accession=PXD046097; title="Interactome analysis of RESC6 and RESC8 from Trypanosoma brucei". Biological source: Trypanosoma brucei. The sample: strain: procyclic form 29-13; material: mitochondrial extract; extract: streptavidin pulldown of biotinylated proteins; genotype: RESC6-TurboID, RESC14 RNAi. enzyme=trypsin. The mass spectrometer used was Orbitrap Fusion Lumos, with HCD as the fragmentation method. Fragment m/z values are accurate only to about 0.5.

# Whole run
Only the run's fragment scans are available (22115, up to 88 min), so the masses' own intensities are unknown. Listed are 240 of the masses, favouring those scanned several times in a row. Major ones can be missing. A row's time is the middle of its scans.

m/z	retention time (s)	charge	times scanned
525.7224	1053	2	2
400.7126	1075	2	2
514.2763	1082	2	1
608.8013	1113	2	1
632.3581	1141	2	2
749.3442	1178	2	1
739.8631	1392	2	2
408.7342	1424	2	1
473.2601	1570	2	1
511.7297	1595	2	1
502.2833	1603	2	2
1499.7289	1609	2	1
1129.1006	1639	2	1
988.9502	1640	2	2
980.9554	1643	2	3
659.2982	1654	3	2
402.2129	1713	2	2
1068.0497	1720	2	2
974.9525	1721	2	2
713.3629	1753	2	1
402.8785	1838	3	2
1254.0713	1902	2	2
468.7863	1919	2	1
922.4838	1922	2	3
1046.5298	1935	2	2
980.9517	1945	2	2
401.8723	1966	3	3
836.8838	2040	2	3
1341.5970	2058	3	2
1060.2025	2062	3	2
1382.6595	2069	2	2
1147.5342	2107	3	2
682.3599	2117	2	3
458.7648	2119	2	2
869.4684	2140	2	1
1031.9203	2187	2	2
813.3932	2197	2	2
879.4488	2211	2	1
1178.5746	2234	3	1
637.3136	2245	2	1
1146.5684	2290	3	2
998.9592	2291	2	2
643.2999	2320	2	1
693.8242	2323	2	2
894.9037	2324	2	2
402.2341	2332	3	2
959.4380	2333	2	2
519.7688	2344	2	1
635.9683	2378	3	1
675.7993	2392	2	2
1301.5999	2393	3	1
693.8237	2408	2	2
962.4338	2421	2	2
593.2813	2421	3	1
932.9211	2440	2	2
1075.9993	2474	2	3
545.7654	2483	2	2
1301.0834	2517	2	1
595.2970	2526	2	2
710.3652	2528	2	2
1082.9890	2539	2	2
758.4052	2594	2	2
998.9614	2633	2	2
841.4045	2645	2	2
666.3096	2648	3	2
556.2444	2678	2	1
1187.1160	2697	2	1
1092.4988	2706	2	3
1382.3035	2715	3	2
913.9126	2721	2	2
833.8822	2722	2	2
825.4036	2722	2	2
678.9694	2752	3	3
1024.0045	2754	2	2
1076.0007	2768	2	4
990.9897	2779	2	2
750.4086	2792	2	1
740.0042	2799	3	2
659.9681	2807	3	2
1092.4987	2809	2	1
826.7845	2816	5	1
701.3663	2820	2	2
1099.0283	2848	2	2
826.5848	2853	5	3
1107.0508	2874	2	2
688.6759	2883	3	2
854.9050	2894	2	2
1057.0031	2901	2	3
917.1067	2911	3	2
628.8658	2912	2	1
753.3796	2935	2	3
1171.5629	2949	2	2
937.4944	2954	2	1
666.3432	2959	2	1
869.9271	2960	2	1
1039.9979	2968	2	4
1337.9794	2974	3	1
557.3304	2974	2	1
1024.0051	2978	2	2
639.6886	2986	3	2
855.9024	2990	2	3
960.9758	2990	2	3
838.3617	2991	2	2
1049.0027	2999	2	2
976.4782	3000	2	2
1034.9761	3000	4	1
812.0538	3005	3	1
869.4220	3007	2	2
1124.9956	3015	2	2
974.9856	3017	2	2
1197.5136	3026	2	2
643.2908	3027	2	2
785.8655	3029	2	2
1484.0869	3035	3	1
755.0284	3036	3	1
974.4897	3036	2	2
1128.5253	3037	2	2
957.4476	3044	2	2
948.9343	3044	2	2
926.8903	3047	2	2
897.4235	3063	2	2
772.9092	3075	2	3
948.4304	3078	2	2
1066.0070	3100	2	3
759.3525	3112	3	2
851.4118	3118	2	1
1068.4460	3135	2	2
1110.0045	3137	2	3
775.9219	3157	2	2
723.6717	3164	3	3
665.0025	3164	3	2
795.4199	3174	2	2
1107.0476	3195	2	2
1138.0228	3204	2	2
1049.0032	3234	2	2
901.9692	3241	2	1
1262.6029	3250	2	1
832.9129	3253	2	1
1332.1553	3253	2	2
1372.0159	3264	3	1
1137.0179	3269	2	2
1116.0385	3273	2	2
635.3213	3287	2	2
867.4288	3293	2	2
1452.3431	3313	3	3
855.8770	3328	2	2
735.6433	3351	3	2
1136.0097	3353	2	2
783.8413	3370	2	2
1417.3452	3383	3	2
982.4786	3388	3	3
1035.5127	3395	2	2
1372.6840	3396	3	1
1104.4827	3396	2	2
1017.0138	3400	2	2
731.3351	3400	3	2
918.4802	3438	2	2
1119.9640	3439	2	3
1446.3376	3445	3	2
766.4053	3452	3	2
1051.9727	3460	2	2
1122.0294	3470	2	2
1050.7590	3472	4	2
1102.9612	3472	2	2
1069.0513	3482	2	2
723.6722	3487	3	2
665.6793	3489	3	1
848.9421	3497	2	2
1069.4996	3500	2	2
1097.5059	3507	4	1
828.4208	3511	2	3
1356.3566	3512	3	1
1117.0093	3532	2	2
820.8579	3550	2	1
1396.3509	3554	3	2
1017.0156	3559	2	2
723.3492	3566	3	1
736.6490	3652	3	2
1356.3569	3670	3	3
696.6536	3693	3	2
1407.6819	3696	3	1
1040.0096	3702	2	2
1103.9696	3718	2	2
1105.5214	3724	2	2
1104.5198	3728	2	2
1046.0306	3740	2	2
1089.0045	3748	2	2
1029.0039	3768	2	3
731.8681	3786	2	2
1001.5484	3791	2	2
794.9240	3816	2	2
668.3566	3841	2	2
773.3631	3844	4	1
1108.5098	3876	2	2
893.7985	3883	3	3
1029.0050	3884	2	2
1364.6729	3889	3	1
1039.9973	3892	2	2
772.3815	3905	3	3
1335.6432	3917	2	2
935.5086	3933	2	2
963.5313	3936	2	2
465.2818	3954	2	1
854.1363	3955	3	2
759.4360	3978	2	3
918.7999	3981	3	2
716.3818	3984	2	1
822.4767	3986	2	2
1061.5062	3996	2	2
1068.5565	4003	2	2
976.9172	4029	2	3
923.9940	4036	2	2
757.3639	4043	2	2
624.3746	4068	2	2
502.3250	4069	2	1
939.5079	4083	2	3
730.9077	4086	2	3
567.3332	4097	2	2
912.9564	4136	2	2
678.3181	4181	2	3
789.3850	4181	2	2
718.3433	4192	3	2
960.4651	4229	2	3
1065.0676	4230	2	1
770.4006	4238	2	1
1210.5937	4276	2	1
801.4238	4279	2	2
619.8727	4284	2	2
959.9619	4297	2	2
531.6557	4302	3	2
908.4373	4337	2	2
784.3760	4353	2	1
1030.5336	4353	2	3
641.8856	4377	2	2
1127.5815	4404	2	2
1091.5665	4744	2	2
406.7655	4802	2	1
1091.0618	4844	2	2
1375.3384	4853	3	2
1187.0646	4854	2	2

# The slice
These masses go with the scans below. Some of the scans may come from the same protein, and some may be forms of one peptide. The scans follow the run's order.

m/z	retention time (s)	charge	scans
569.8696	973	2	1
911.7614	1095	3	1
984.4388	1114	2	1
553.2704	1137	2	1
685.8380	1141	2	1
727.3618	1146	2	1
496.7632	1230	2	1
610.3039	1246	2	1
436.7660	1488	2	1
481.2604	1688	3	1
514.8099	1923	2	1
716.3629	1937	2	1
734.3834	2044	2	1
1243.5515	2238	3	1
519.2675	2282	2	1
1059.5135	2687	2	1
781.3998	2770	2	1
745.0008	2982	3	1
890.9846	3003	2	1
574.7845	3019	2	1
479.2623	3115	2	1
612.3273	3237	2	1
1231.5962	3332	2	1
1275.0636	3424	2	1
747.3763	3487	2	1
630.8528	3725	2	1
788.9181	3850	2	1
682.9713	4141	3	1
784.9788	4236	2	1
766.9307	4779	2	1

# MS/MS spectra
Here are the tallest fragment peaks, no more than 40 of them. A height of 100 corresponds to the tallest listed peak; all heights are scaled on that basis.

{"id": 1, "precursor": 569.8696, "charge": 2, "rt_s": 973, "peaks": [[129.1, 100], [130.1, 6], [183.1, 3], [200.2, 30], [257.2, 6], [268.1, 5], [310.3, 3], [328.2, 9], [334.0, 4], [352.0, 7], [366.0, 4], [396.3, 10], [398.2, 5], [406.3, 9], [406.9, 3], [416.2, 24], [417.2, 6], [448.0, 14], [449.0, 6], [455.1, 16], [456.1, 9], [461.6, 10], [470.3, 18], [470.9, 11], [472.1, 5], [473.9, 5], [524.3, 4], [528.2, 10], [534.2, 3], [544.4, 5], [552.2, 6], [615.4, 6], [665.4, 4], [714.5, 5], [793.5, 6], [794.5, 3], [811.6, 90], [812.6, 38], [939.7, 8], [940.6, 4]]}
Possible identities:
1. AKKPVAKPTAK (confidence 99%)
Source protein: Uncharacterized protein (Tb03.30P12.1020, Q57ZA6)
Peak labels: 129.1 = y1-H2O+, 183.1 = b2-NH3+, 200.2 = b2+, 310.3 = b3-H2O+, 328.2 = b3+, 398.2 = y4-H2O+, 406.3 = y8++, 416.2 = y4+, 417.2 = y4+ isotope, 461.6 = b9++ or y9-H2O++, 470.3 = y9++, 524.3 = b5+, 544.4 = y5+, 615.4 = y6+, 714.5 = y7+, 793.5 = y8-H2O+, 811.6 = y8+, 812.6 = y8+ isotope, 939.7 = y9+, 940.6 = y9+ isotope

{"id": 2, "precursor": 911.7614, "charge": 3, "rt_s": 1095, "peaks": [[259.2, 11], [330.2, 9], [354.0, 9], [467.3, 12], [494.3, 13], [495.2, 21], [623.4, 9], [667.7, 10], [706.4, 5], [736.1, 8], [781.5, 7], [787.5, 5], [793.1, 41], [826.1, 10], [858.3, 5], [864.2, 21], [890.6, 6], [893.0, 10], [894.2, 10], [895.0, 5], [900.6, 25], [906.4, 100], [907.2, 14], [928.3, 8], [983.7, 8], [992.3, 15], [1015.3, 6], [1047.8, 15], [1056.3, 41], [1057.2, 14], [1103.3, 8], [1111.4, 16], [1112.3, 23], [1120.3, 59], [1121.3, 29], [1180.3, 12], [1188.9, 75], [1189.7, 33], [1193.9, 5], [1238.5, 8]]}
Possible identities:
1. GSNVHQQQQQQHQQQNEPDRYR (confidence 99%)
Source protein: Uncharacterized protein (Tb03.30P12.1020, Q57ZA6)
Peak labels: 259.2 = b3+, 330.2 = a4+, 354.0 = y5++, 467.3 = a5+, 494.3 = y3+, 495.2 = b5+, 623.4 = b6+, 667.7 = y10++, 706.4 = y5+, 736.1 = y11++, 793.1 = y18+++, 826.1 = y19+++, 864.2 = y13++, 893.0 = b15++ or y21+++, 928.3 = y14++, 992.3 = y15++, 1056.3 = y16++, 1120.3 = y17++, 1188.9 = y18++, 1238.5 = y19++

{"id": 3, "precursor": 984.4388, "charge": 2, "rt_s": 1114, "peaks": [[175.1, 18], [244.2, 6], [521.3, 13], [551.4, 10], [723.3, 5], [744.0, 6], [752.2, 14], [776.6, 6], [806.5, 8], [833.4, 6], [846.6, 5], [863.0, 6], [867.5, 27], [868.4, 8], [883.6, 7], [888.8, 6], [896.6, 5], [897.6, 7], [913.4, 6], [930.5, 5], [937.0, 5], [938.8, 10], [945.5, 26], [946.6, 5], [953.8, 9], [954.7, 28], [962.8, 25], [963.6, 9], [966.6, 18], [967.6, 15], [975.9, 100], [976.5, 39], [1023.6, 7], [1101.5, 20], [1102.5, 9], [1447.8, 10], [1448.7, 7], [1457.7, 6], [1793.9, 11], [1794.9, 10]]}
Possible identities:
1. AATLHEEDRHTGEC[+57.0215]GER (confidence 99%)
Source protein: Uncharacterized protein (Tb11.02.5780, Q384M7)
Peak labels: 175.1 = y1+, 244.2 = b3+, 521.3 = y4+, 551.4 = y9++, 806.5 = y13++, 863.0 = y14++, 867.5 = b8+, 868.4 = b8+ isotope, 897.6 = b16++, 913.4 = y15++, 945.5 = y8+, 946.6 = y8+ isotope, 975.9 = precursor-H2O++, 1023.6 = b9+, 1101.5 = y9+, 1102.5 = y9+ isotope, 1447.8 = b13+, 1448.7 = b13+ isotope, 1457.7 = y12-NH3+, 1793.9 = b16+, 1794.9 = b16+ isotope

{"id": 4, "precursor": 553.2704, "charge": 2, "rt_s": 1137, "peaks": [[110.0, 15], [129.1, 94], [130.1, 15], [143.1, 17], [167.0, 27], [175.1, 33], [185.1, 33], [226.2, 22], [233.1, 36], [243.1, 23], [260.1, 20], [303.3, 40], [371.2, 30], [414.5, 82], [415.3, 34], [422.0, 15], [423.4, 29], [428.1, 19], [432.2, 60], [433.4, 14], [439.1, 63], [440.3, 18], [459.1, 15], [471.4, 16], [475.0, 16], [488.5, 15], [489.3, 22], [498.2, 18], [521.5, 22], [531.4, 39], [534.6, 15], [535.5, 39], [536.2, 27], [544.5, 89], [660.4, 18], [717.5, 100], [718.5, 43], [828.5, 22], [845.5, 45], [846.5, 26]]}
Possible identities:
1. EMQGEVEKR (confidence 99%)
Source protein: Uncharacterized protein (30M24.350, Q586Q0)
Peak labels: 175.1 = y1+, 233.1 = a2+, 243.1 = b2-H2O+, 303.3 = y2+, 371.2 = b3-H2O+, 423.4 = y7++, 432.2 = y3+, 531.4 = y4+, 544.5 = precursor-H2O++, 660.4 = y5+, 717.5 = y6+, 718.5 = y6+ isotope, 828.5 = y7-NH3+, 845.5 = y7+, 846.5 = y7+ isotope

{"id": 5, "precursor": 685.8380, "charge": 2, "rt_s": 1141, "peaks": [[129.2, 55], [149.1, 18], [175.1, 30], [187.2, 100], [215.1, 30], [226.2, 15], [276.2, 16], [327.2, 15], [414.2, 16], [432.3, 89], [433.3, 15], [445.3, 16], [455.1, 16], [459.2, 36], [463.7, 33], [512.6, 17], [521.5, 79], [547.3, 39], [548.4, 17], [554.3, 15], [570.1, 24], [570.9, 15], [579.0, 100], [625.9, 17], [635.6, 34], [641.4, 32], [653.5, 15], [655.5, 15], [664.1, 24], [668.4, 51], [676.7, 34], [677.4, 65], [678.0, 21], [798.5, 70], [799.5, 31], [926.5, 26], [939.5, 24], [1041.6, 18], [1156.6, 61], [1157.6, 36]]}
Possible identities:
1. TLDDKNHDGVTR (confidence 99%)
Source protein: Uncharacterized protein (Tb03.30P12.1020, Q57ZA6)
Peak labels: 175.1 = y1+, 187.2 = a2+, 215.1 = b2+, 276.2 = y2+, 414.2 = y4-H2O+, 432.3 = y4+, 433.3 = y4+ isotope, 445.3 = b4+, 463.7 = y8++, 521.5 = y9++, 547.3 = y5+, 548.4 = y5+ isotope, 579.0 = y10++, 635.6 = y11++, 676.7 = precursor-H2O++, 798.5 = y7+, 799.5 = y7+ isotope, 926.5 = y8+, 939.5 = b8+, 1041.6 = y9+, 1156.6 = y10+, 1157.6 = y10+ isotope

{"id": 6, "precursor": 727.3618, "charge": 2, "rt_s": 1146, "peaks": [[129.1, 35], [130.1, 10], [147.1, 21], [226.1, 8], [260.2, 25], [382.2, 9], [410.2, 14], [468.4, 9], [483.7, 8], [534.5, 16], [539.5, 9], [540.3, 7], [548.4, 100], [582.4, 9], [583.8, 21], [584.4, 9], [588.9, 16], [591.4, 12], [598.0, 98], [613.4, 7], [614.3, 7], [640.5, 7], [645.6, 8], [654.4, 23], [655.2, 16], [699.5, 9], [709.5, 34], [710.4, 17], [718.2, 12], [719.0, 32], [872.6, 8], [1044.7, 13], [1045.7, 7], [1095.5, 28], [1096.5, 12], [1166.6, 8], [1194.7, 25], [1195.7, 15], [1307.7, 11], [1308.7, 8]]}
Possible identities:
1. GSGAHGDRNNEVIK (confidence 99%)
Source protein: Uncharacterized protein (Tb11.02.5780, Q384M7)
Peak labels: 129.1 = y1-H2O+, 147.1 = y1+, 260.2 = y2+, 382.2 = a5+, 410.2 = b5+, 483.7 = b10++, 548.4 = b11++, 582.4 = b7+, 584.4 = y5-H2O+, 591.4 = y10++, 598.0 = b12++, 654.4 = b13++, 718.2 = precursor-H2O++, 872.6 = y7+, 1044.7 = y9+, 1045.7 = y9+ isotope, 1095.5 = b11+, 1096.5 = b11+ isotope, 1166.6 = a12+, 1194.7 = b12+, 1195.7 = b12+ isotope, 1307.7 = b13+, 1308.7 = b13+ isotope

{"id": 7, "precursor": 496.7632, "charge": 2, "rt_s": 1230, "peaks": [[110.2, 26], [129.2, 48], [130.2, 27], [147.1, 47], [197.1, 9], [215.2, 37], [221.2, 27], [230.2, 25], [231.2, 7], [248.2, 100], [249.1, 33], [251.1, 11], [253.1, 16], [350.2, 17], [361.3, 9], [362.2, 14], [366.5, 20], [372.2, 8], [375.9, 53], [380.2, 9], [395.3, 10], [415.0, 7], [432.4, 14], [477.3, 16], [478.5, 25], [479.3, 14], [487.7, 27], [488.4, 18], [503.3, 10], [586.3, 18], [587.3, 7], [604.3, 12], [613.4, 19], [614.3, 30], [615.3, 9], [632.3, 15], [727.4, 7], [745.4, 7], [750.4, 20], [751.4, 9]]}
Possible identities:
1. ELHDHLTK (confidence 99%)
Source protein: oxoglutarate dehydrogenase (succinyl-transferring) (Tb11.01.1740, Q383T1)
Peak labels: 110.2 = immonium H, 129.2 = y1-H2O+, 147.1 = y1+, 215.2 = a2+, 248.2 = y2+, 361.3 = y3+, 362.2 = b3-H2O+, 375.9 = y6++, 380.2 = b3+, 415.0 = b7-H2O++, 432.4 = y7++, 477.3 = b4-H2O+, 487.7 = precursor-H2O++, 604.3 = a5+, 613.4 = y5+, 614.3 = b5-H2O+, 615.3 = b5-H2O+ isotope, 632.3 = b5+, 727.4 = b6-H2O+, 745.4 = b6+, 750.4 = y6+, 751.4 = y6+ isotope

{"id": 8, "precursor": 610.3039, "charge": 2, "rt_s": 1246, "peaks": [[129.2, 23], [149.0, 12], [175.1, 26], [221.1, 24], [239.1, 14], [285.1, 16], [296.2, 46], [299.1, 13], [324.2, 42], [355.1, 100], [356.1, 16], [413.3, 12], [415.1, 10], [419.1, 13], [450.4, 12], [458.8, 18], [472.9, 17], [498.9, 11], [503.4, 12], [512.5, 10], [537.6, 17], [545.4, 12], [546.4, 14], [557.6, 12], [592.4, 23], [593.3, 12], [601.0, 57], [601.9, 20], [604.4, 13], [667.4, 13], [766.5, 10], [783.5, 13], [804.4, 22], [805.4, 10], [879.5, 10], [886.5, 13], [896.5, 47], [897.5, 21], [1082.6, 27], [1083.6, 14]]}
Possible identities:
1. HWIQQNHEK (confidence 99%)
Source protein: Uncharacterized protein (30M24.350, Q586Q0)
Peak labels: 129.2 = y1-H2O+, 296.2 = a2+, 324.2 = b2+, 413.3 = y3+, 419.1 = b3-H2O+, 472.9 = b7++, 601.0 = precursor-H2O++, 766.5 = y6-NH3+, 783.5 = y6+, 879.5 = y7-NH3+, 896.5 = y7+, 897.5 = y7+ isotope, 1082.6 = y8+, 1083.6 = y8+ isotope

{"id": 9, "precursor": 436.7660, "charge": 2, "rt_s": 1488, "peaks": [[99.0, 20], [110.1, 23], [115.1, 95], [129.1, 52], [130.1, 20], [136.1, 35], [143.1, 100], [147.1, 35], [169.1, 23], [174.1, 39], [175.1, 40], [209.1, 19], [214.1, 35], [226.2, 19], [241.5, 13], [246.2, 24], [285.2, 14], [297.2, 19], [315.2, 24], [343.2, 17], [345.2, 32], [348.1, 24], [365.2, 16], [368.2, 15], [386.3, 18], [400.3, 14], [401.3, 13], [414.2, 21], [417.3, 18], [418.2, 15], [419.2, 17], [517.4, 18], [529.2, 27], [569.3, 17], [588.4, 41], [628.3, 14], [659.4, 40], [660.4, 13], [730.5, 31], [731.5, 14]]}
Possible identities:
1. AAAAATAVVK (confidence 99%)
Source protein: Uncharacterized protein (Tb03.30P12.1020, Q57ZA6)
Peak labels: 115.1 = a2+, 129.1 = y1-H2O+, 143.1 = b2+, 147.1 = y1+, 214.1 = b3+, 246.2 = y2+, 285.2 = b4+, 345.2 = y3+, 517.4 = y5+, 588.4 = y6+, 659.4 = y7+, 660.4 = y7+ isotope, 730.5 = y8+, 731.5 = y8+ isotope

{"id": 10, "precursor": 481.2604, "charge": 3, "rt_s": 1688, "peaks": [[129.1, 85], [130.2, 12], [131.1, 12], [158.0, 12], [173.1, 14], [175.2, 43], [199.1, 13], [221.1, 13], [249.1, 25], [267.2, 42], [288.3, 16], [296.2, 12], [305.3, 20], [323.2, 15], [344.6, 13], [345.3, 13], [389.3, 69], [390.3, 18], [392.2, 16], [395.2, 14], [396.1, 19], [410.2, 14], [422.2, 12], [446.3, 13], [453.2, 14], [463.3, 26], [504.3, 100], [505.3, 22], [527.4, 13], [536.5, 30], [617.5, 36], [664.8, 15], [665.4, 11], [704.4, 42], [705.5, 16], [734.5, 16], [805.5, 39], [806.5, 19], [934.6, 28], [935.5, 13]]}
Possible identities:
1. LKEHETSLDTLR (confidence 99%)
Source protein: Kinesin, putative (Tb08.4A8.660, Q57UV7)
Peak labels: 175.2 = y1+, 288.3 = y2+, 389.3 = y3+, 390.3 = y3+ isotope, 504.3 = y4+, 505.3 = y4+ isotope, 527.4 = b9++ or y9-H2O++, 536.5 = y9++, 617.5 = y5+, 664.8 = y11++, 704.4 = y6+, 705.5 = y6+ isotope, 805.5 = y7+, 806.5 = y7+ isotope, 934.6 = y8+, 935.5 = y8+ isotope

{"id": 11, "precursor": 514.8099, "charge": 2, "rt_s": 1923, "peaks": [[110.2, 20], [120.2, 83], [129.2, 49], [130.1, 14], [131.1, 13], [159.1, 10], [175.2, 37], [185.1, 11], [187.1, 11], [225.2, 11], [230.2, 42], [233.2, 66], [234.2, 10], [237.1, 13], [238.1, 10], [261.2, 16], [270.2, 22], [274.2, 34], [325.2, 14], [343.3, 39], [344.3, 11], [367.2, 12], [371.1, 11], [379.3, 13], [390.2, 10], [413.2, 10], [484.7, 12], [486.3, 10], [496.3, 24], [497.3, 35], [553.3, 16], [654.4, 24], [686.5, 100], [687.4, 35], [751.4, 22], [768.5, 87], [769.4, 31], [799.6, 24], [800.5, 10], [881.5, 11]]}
Possible identities:
1. TKIPLSDVR (confidence 80%)
Source protein: Uncharacterized protein (Tb03.30P12.1020, Q57ZA6), if the peptide is right
Peak labels: 175.2 = y1+, 230.2 = b2+, 274.2 = y2+, 325.2 = b3-H2O+, 343.3 = b3+, 553.3 = b5+, 686.5 = y6+, 687.4 = y6+ isotope, 799.6 = y7+, 800.5 = y7+ isotope

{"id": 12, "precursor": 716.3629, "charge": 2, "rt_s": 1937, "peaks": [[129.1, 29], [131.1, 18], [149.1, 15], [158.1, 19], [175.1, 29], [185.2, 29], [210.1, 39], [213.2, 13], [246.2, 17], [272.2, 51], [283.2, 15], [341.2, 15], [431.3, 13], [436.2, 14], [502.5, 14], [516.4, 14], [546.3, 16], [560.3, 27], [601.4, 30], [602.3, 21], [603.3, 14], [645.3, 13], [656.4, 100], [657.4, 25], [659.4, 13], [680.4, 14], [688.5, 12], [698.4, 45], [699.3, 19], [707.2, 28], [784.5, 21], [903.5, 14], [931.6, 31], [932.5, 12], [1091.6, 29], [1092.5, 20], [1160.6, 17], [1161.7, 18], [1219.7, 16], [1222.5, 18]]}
Possible identities:
1. LVQC[+57.0215]FQPQGQAR (confidence 99%)
Source protein: Uncharacterized protein (30M24.350, Q586Q0)
Peak labels: 158.1 = y1-NH3+, 175.1 = y1+, 185.2 = a2+, 213.2 = b2+, 246.2 = y2+, 341.2 = b3+, 431.3 = y4+, 546.3 = y9++, 656.4 = y6+, 657.4 = y6+ isotope, 707.2 = precursor-H2O++, 784.5 = y7+, 931.6 = y8+, 932.5 = y8+ isotope, 1091.6 = y9+, 1092.5 = y9+ isotope, 1219.7 = y10+

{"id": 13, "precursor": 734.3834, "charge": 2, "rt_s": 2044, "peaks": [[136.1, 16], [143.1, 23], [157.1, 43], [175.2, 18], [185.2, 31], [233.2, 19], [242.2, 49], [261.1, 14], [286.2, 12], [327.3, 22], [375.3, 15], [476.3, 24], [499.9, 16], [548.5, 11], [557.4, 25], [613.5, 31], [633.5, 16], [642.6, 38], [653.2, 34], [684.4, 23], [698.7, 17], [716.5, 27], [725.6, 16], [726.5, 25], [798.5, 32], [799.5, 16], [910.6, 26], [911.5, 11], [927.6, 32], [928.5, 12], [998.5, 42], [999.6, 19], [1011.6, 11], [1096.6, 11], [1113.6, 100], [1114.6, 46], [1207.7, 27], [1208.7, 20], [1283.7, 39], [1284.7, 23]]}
Possible identities:
1. ALGIDAENAHTSIR (confidence 99%)
Source protein: cysteine desulfurase (Tb11.55.0013, Q386Y7)
Peak labels: 157.1 = a2+ or y1-H2O+, 175.2 = y1+, 185.2 = b2+, 242.2 = b3+, 327.3 = a4+, 375.3 = y3+, 476.3 = y4+, 499.9 = y9++, 548.5 = y10-H2O++, 557.4 = y10++, 613.5 = y5+, 633.5 = y12-H2O++, 642.6 = y12++, 684.4 = y6+, 725.6 = precursor-H2O++, 798.5 = y7+, 799.5 = y7+ isotope, 910.6 = y8-NH3+, 911.5 = y8-NH3+ isotope, 927.6 = y8+, 928.5 = y8+ isotope, 998.5 = y9+, 999.6 = y9+ isotope, 1096.6 = y10-NH3+, 1113.6 = y10+, 1114.6 = y10+ isotope, 1283.7 = y12+, 1284.7 = y12+ isotope

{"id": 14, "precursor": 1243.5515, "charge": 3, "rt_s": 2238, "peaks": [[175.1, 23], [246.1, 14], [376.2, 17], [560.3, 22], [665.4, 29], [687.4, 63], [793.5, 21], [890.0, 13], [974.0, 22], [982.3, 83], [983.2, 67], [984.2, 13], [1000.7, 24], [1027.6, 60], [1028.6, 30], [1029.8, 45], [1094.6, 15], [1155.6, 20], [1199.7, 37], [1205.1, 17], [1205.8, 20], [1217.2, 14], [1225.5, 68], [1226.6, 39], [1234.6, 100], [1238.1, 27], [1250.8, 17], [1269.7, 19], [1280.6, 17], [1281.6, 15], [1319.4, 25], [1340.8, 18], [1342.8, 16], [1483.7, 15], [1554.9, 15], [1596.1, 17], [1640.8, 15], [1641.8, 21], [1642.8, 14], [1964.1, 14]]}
Possible identities:
1. DPYYYNQFHNQQQQYN[+0.9840]QQANQPHQSQQFR (confidence 15%)
2. DPYYYNQFHNQQQ[+0.9840]QYNQQANQPHQSQQFR (confidence 10%)
3. DPYYYNQFHNQQQQYNQQ[+0.9840]ANQPHQSQQFR (confidence 10%)
4. DPYYYNQFHNQQQQ[+0.9840]YNQQANQPHQSQQFR (confidence 10%)
Too few site-determining ions to place the modification firmly.
Source protein: Uncharacterized protein (Tb03.30P12.1020, Q57ZA6), if the peptide is right
Peak labels under the best match: 175.1 = y1+, 376.2 = b3+, 560.3 = y4-H2O+, 665.4 = y5+, 793.5 = y6+, 1000.7 = b15-H2O++, 1027.6 = y8+, 1028.6 = y8+ isotope, 1155.6 = y9+, 1269.7 = y10+, 1340.8 = y11+, 1342.8 = b21-H2O++ or b10+, 1596.1 = y25++

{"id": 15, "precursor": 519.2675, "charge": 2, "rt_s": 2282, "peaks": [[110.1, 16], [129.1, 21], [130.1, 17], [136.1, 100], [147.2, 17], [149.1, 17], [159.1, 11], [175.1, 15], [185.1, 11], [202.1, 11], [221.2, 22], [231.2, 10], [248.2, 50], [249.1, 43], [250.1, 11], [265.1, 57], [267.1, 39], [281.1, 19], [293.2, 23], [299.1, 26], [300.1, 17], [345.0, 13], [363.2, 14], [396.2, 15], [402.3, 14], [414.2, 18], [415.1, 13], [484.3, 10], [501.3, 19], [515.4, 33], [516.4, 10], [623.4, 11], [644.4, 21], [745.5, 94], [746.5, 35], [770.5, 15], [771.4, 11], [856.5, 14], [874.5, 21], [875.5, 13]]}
Possible identities:
1. YETELNLR (confidence 98%)
Source protein: Keratin, type I cytoskeletal 14 (KRT14, P02533, Homo sapiens) (or a close relative), a common contaminant
Peak labels: 175.1 = y1+, 265.1 = a2+, 293.2 = b2+, 402.3 = y3+, 515.4 = y4+, 516.4 = y4+ isotope, 644.4 = y5+, 745.5 = y6+, 746.5 = y6+ isotope, 856.5 = y7-H2O+, 874.5 = y7+, 875.5 = y7+ isotope

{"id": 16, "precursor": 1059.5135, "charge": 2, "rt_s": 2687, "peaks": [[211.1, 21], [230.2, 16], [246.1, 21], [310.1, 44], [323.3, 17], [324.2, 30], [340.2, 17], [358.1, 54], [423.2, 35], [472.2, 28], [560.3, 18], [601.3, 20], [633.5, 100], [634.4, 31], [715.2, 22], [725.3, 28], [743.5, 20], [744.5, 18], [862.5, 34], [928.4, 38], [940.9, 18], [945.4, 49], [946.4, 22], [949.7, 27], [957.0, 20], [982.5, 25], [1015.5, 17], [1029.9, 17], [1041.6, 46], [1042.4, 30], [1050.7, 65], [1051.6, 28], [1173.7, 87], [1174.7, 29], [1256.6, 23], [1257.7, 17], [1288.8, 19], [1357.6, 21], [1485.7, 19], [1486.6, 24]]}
Possible identities:
1. YGHNENDDPTITQPLLYK (confidence 99%)
Source protein: oxoglutarate dehydrogenase (succinyl-transferring) (Tb11.01.1740, Q383T1)
Peak labels: 310.1 = y2+, 340.2 = b3-H2O+, 358.1 = b3+, 423.2 = y3+, 472.2 = b4+, 601.3 = b5+, 633.5 = y5+, 634.4 = y5+ isotope, 715.2 = b6+, 743.5 = y6-H2O+ or b13++, 862.5 = y7+, 928.4 = b8-NH3+, 945.4 = b8+, 946.4 = b8+ isotope, 949.7 = y16++, 1050.7 = precursor-H2O++, 1173.7 = y10+, 1174.7 = y10+ isotope, 1256.6 = b11+, 1257.7 = b11+ isotope, 1288.8 = y11+, 1357.6 = b12+, 1485.7 = b13+

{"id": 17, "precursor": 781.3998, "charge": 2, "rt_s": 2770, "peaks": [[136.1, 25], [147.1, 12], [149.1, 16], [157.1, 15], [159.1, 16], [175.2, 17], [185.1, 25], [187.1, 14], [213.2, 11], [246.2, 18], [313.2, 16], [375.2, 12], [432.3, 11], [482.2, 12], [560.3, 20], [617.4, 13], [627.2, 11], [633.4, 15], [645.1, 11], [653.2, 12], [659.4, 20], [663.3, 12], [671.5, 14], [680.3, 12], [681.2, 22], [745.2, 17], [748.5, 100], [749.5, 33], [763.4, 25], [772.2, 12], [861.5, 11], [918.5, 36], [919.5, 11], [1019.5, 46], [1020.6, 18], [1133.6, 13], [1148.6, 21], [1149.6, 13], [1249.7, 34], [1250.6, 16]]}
Possible identities:
1. LAQTETGIPFEEAR (confidence 99%)
Source protein: Kinesin, putative (Tb08.4A8.660, Q57UV7)
Peak labels: 157.1 = a2+ or y1-H2O+, 175.2 = y1+, 185.1 = b2+, 246.2 = y2+, 313.2 = b3+, 375.2 = y3+, 627.2 = b6-NH3+, 633.4 = y5-H2O+, 680.3 = y12-H2O++, 748.5 = y6+, 749.5 = y6+ isotope, 861.5 = y7+, 918.5 = y8+, 919.5 = y8+ isotope, 1019.5 = y9+, 1020.6 = y9+ isotope, 1148.6 = y10+, 1149.6 = y10+ isotope, 1249.7 = y11+, 1250.6 = y11+ isotope

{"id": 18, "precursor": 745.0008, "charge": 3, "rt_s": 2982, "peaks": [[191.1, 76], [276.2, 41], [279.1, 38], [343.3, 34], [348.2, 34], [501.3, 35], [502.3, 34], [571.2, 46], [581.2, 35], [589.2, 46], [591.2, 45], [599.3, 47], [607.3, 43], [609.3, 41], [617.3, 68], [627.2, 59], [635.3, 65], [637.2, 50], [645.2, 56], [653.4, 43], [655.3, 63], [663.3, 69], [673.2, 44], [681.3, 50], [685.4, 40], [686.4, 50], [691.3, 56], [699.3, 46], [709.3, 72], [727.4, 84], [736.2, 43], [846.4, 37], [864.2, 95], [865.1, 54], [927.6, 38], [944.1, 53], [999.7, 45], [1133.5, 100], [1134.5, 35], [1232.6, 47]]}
Possible identities:
1. AFQC[+57.0215]PIFHVN[+0.9840]GDC[+57.0215]PEDVAR (confidence 80%)
Source protein: oxoglutarate dehydrogenase (succinyl-transferring) (Tb11.01.1740, Q383T1), if the peptide is right
Peak labels: 191.1 = a2+, 589.2 = y5+, 637.2 = b11++, 685.4 = y12++, 686.4 = y6+, 699.3 = b6-H2O+, 846.4 = y7+, 864.2 = y15++, 944.1 = y16++, 1133.5 = y10+, 1134.5 = y10+ isotope, 1232.6 = y11+

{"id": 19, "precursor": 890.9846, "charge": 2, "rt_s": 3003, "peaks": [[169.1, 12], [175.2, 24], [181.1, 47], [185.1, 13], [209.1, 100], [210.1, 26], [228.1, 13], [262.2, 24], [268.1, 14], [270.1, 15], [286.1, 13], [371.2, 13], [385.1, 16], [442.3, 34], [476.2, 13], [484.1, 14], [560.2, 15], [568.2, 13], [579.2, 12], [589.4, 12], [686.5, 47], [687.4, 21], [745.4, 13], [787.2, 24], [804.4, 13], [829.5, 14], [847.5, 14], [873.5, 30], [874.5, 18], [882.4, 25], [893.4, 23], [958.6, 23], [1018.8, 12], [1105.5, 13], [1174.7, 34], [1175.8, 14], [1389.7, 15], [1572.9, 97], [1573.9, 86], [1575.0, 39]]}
Possible identities:
1. HAPSTLSETLAQVAVTR (confidence 90%)
Source protein: Uncharacterized protein (Tb03.30P12.1020, Q57ZA6)
Peak labels: 175.2 = y1+, 181.1 = a2+, 209.1 = b2+, 476.2 = b5-H2O+, 589.4 = b6-H2O+, 787.2 = y15++, 958.6 = y9+, 1174.7 = y11+, 1175.8 = y11+ isotope, 1389.7 = b14-NH3+, 1572.9 = y15+, 1573.9 = y15+ isotope

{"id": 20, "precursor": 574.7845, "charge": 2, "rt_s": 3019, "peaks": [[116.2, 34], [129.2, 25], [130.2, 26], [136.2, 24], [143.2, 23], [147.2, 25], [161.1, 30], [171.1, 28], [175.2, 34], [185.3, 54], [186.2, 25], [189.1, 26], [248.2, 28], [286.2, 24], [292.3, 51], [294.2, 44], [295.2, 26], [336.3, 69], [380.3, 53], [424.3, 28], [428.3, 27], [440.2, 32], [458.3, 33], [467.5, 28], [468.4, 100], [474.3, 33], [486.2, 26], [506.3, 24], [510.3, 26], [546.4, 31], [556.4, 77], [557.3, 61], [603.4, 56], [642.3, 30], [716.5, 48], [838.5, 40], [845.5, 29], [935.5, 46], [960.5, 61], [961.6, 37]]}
Possible identities:
1. STDEIELWR (confidence 99%)
Source protein: Uncharacterized protein (30M24.350, Q586Q0)
Peak labels: 161.1 = a2+, 171.1 = b2-H2O+, 175.2 = y1+, 189.1 = b2+, 286.2 = b3-H2O+, 474.3 = y3+, 546.4 = b5+, 603.4 = y4+, 716.5 = y5+, 845.5 = y6+, 960.5 = y7+, 961.6 = y7+ isotope

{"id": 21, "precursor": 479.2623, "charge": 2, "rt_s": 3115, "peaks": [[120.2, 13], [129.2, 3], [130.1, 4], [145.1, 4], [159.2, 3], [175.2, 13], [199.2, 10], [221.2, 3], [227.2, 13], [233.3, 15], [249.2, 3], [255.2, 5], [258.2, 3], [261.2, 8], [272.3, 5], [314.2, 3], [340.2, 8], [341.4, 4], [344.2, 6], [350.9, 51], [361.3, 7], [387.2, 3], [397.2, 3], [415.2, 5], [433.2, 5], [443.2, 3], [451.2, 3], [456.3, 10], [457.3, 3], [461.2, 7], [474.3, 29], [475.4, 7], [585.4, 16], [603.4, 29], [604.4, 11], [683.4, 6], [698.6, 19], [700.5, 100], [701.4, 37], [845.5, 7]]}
Possible identities:
1. SGIPELWR (confidence 99%)
Source protein: oxoglutarate dehydrogenase (succinyl-transferring) (Tb11.01.1740, Q383T1)
Peak labels: 145.1 = b2+, 159.2 = immonium W, 175.2 = y1+, 258.2 = b3+, 344.2 = y2-NH3+, 350.9 = y5++, 361.3 = y2+, 456.3 = y3-H2O+ or a5+, 474.3 = y3+, 475.4 = y3+ isotope, 585.4 = y4-H2O+, 603.4 = y4+, 604.4 = y4+ isotope, 683.4 = y5-NH3+, 700.5 = y5+, 701.4 = y5+ isotope

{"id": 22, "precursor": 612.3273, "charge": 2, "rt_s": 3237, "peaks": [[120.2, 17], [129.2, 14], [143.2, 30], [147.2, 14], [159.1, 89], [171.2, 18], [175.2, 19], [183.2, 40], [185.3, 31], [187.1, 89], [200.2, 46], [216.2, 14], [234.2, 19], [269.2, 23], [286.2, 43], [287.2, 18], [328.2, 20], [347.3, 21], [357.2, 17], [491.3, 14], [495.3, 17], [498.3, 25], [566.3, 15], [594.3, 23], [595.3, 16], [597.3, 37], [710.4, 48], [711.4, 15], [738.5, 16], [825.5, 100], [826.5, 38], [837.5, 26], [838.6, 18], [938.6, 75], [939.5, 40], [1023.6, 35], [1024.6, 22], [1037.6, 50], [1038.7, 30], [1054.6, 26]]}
Possible identities:
1. SVVIDLVC[+57.0215]YR (confidence 99%)
Source protein: oxoglutarate dehydrogenase (succinyl-transferring) (Tb11.01.1740, Q383T1)
Peak labels: 159.1 = a2+, 175.2 = y1+, 187.1 = b2+, 269.2 = b3-NH3+, 286.2 = b3+, 498.3 = y3+, 597.3 = y4+, 710.4 = y5+, 711.4 = y5+ isotope, 825.5 = y6+, 826.5 = y6+ isotope, 938.6 = y7+, 939.5 = y7+ isotope, 1037.6 = y8+, 1038.7 = y8+ isotope

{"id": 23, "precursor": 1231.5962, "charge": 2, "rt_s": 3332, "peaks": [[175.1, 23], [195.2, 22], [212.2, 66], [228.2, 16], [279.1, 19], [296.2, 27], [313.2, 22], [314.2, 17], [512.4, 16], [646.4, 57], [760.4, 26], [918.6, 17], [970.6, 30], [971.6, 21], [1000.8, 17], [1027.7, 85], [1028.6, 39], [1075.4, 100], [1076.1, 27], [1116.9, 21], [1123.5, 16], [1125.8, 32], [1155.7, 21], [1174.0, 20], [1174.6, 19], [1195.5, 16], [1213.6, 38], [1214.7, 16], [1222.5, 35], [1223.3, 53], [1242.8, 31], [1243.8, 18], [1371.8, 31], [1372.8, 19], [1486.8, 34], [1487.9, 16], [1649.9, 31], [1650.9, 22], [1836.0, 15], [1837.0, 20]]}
Possible identities:
1. NPTPSEWYDESKGPLNPNFLR selected as M+1 (confidence 99%)
Source protein: Uncharacterized protein (Tb05.45E22.420, Q57Z37)
Peak labels: 175.1 = y1+, 195.2 = b2-NH3+, 212.2 = b2+, 296.2 = b3-NH3+, 313.2 = b3+, 646.4 = y5+, 760.4 = y6+, 918.6 = y15++, 970.6 = y8+, 971.6 = y8+ isotope, 1027.7 = y9+, 1028.6 = y9+ isotope, 1075.4 = y18++, 1125.8 = y19++, 1155.7 = y10+, 1174.0 = y20++, 1222.5 = precursor-H2O++, 1242.8 = y11+, 1243.8 = y11+ isotope, 1371.8 = y12+, 1372.8 = y12+ isotope, 1486.8 = y13+, 1487.9 = y13+ isotope, 1649.9 = y14+, 1650.9 = y14+ isotope, 1836.0 = y15+, 1837.0 = y15+ isotope

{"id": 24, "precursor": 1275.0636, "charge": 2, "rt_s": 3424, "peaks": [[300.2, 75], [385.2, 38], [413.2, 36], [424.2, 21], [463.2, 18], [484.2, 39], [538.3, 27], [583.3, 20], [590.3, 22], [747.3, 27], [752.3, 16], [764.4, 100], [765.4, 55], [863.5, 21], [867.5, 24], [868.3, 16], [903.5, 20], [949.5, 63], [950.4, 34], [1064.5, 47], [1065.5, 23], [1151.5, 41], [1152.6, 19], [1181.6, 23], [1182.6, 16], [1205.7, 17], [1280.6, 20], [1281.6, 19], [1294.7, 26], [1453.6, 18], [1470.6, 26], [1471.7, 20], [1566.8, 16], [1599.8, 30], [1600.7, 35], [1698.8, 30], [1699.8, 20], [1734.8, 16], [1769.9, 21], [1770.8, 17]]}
Possible identities: no peptide assigned

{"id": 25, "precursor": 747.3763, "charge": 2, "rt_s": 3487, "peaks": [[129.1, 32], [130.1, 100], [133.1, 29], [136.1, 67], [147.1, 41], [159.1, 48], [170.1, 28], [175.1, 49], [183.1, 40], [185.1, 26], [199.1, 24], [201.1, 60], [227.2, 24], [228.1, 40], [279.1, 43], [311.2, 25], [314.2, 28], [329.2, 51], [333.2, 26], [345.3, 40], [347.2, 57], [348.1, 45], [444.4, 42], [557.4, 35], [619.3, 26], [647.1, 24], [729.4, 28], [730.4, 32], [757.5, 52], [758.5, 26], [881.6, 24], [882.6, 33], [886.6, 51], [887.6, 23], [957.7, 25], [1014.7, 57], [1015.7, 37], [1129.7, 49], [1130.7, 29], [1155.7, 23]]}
Possible identities:
1. FGC[+57.0215]DGAESLIVGLR (confidence 99%)
Source protein: oxoglutarate dehydrogenase (succinyl-transferring) (Tb11.01.1740, Q383T1)
Peak labels: 175.1 = y1+, 345.3 = y3+, 347.2 = b3-H2O+, 444.4 = y4+, 557.4 = y5+, 757.5 = y7+, 758.5 = y7+ isotope, 886.6 = y8+, 887.6 = y8+ isotope, 957.7 = y9+, 1014.7 = y10+, 1015.7 = y10+ isotope, 1129.7 = y11+, 1130.7 = y11+ isotope

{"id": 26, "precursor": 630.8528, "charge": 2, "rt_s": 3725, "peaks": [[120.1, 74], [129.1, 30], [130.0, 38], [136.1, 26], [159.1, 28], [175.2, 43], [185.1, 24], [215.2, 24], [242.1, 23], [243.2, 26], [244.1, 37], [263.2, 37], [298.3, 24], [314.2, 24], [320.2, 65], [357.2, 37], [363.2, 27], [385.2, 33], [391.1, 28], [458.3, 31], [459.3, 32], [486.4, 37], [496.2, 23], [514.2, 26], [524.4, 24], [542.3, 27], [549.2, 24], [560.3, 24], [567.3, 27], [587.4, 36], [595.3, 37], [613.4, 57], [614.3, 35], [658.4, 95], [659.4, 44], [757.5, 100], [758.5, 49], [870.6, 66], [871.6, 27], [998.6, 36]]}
Possible identities:
1. FDGALVAELVAR (confidence 99%)
Source protein: Uncharacterized protein (Tb03.30P12.1020, Q57ZA6)
Peak labels: 175.2 = y1+, 263.2 = b2+, 320.2 = b3+, 363.2 = a4+, 391.1 = b4+, 458.3 = y4+, 486.4 = b5-H2O+, 587.4 = y5+, 658.4 = y6+, 659.4 = y6+ isotope, 757.5 = y7+, 758.5 = y7+ isotope, 870.6 = y8+, 871.6 = y8+ isotope, 998.6 = y10+

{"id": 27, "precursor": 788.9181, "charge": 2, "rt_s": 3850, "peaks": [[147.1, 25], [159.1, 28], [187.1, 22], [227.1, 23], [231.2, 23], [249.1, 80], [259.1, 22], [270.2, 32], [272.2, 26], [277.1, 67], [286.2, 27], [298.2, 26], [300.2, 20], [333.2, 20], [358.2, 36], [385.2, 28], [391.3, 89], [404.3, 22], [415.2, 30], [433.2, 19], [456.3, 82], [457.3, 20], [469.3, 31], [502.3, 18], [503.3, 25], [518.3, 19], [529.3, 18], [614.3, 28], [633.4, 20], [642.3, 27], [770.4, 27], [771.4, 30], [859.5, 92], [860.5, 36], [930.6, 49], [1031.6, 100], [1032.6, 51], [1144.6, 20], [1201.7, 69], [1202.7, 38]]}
Possible identities:
1. EFVGITAPELEPFK (confidence 99%)
Source protein: oxoglutarate dehydrogenase (succinyl-transferring) (Tb11.01.1740, Q383T1)
Peak labels: 147.1 = y1+, 249.1 = a2+, 259.1 = b2-H2O+, 277.1 = b2+, 358.2 = b3-H2O+, 391.3 = y3+, 415.2 = b4-H2O+, 433.2 = b4+, 502.3 = y4-H2O+, 503.3 = y4-NH3+, 518.3 = a5+, 529.3 = b5-NH3+, 633.4 = y5+, 859.5 = y7+, 860.5 = y7+ isotope, 930.6 = y8+, 1031.6 = y9+, 1032.6 = y9+ isotope, 1144.6 = y10+, 1201.7 = y11+, 1202.7 = y11+ isotope

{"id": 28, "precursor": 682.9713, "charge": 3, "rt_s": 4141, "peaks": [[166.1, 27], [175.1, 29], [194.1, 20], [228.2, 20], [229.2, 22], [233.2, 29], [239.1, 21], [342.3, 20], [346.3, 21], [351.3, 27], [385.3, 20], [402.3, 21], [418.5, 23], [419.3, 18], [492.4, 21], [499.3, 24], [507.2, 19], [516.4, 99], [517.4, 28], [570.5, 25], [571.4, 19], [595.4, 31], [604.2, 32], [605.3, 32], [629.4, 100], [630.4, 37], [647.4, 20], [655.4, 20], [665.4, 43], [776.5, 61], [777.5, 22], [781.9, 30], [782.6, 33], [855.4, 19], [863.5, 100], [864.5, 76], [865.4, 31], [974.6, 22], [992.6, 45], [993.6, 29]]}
Possible identities: not identified

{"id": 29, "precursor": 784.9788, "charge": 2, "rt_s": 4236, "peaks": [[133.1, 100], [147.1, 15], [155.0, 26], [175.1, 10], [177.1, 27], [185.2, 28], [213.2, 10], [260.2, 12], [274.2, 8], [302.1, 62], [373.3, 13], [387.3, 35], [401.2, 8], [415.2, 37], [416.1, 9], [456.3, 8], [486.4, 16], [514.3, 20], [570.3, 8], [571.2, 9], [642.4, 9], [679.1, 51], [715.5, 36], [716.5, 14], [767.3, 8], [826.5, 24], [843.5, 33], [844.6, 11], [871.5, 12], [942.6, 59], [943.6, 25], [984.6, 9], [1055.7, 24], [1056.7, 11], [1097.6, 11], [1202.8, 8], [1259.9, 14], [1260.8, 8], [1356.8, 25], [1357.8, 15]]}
Possible identities:
1. VIPGFIVQGGDILLK (confidence 99%)
Source protein: Peptidyl-prolyl cis-trans isomerase (Tb07.28B13.640, Q57WF8)
Peak labels: 147.1 = y1+, 185.2 = a2+, 213.2 = b2+, 260.2 = y2+, 373.3 = y3+, 486.4 = y4+, 514.3 = b5+, 679.1 = y13++, 715.5 = y7+, 716.5 = y7+ isotope, 826.5 = y8-NH3+ or a8+, 843.5 = y8+, 844.6 = y8+ isotope, 942.6 = y9+, 943.6 = y9+ isotope, 1055.7 = y10+, 1056.7 = y10+ isotope, 1202.8 = y11+, 1259.9 = y12+, 1260.8 = y12+ isotope, 1356.8 = y13+, 1357.8 = y13+ isotope

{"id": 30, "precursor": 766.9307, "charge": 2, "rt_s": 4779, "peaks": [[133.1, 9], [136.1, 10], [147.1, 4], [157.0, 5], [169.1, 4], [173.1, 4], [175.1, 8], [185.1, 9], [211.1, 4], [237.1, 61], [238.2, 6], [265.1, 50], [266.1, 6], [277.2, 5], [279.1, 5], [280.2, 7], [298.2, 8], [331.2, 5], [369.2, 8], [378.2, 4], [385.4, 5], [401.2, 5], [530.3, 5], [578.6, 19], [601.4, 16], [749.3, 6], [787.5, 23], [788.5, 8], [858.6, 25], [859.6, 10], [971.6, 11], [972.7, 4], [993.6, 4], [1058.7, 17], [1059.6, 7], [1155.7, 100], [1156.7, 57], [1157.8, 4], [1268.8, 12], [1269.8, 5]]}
Possible identities:
1. TYLPSLAWAELLR (confidence 99%)
Source protein: Uncharacterized protein (30M24.350, Q586Q0)
Peak labels: 136.1 = immonium Y, 175.1 = y1+, 237.1 = a2+, 265.1 = b2+, 378.2 = b3+, 385.4 = y6-H2O++, 401.2 = y3+, 530.3 = y4+, 578.6 = y10++, 601.4 = y5+, 787.5 = y6+, 788.5 = y6+ isotope, 858.6 = y7+, 859.6 = y7+ isotope, 971.6 = y8+, 972.7 = y8+ isotope, 1058.7 = y9+, 1059.6 = y9+ isotope, 1155.7 = y10+, 1156.7 = y10+ isotope, 1268.8 = y11+, 1269.8 = y11+ isotope

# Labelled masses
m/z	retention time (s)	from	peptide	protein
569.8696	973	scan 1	AKKPVAKPTAK	Uncharacterized protein (Q57ZA6)
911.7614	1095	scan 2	GSNVHQQQQQQHQQQNEPDRYR	Uncharacterized protein (Q57ZA6)
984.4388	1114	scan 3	AATLHEEDRHTGEC[+57.0215]GER	Uncharacterized protein (Q384M7)
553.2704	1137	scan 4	EMQGEVEKR	30M24.350
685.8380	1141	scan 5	TLDDKNHDGVTR	Uncharacterized protein (Q57ZA6)
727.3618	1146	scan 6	GSGAHGDRNNEVIK	Uncharacterized protein (Q384M7)
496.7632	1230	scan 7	ELHDHLTK	oxoglutarate dehydrogenase (succinyl-transferring) (Q383T1)
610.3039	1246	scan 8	HWIQQNHEK	30M24.350
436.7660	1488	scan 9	AAAAATAVVK	Uncharacterized protein (Q57ZA6)
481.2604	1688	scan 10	LKEHETSLDTLR	Tb08.4A8.660
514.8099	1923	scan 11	TKIPLSDVR (uncertain)	Uncharacterized protein (Q57ZA6), if the peptide is right
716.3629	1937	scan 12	LVQC[+57.0215]FQPQGQAR	30M24.350
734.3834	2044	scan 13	ALGIDAENAHTSIR	cysteine desulfurase (Q386Y7)
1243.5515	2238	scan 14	DPYYYNQFHNQQQQYN[+0.9840]QQANQPHQSQQFR (only a guess)	Uncharacterized protein (Q57ZA6), if the peptide is right
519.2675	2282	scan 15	YETELNLR	KRT14 of Homo sapiens (or a close relative), a contaminant
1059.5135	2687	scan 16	YGHNENDDPTITQPLLYK	oxoglutarate dehydrogenase (succinyl-transferring) (Q383T1)
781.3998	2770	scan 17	LAQTETGIPFEEAR	Tb08.4A8.660
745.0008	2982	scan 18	AFQC[+57.0215]PIFHVN[+0.9840]GDC[+57.0215]PEDVAR (uncertain)	oxoglutarate dehydrogenase (succinyl-transferring) (Q383T1), if the peptide is right
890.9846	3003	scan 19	HAPSTLSETLAQVAVTR	Uncharacterized protein (Q57ZA6)
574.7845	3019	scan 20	STDEIELWR	30M24.350
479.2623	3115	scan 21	SGIPELWR	oxoglutarate dehydrogenase (succinyl-transferring) (Q383T1)
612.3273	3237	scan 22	SVVIDLVC[+57.0215]YR	oxoglutarate dehydrogenase (succinyl-transferring) (Q383T1)
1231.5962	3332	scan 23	NPTPSEWYDESKGPLNPNFLR selected as M+1	Tb05.45E22.420
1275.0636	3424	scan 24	unlabelled	-
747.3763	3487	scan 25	FGC[+57.0215]DGAESLIVGLR	oxoglutarate dehydrogenase (succinyl-transferring) (Q383T1)
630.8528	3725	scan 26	FDGALVAELVAR	Uncharacterized protein (Q57ZA6)
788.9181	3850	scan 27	EFVGITAPELEPFK	oxoglutarate dehydrogenase (succinyl-transferring) (Q383T1)
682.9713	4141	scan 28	unlabelled	-
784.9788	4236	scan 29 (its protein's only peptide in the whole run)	VIPGFIVQGGDILLK	Tb07.28B13.640 (rests on one peptide)
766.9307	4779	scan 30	TYLPSLAWAELLR	30M24.350

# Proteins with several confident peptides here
- Scans 1, 2, 5, 9, 19 and 26: 6 peptides of Uncharacterized protein (Tb03.30P12.1020, Q57ZA6). These scans cover residues 110-121, 181-197, 499-510, 880-901, 1426-1435 and 1536-1546 of its 1572 residues. Scans 11 and 14 may belong here too.
- Scans 3 and 6: 2 peptides of Uncharacterized protein (Tb11.02.5780, Q384M7). These scans cover residues 179-195 and 363-376 of its 414 residues.
- Scans 4, 8, 12, 20 and 30: 5 peptides of Uncharacterized protein (30M24.350, Q586Q0). These scans cover residues 310-318, 407-431, 593-601 and 635-643 of its 656 residues.
- Scans 7, 16, 21, 22, 25 and 27: 6 peptides of oxoglutarate dehydrogenase (succinyl-transferring) (Tb11.01.1740, Q383T1). These scans cover residues 198-205, 277-290, 331-344, 501-510, 512-529 and 585-592 of its 1005 residues. Scan 18 may belong here too.
- Scans 10 and 17: 2 peptides of Kinesin, putative (Tb08.4A8.660, Q57UV7). These scans cover residues 384-397 and 788-799 of its 1456 residues.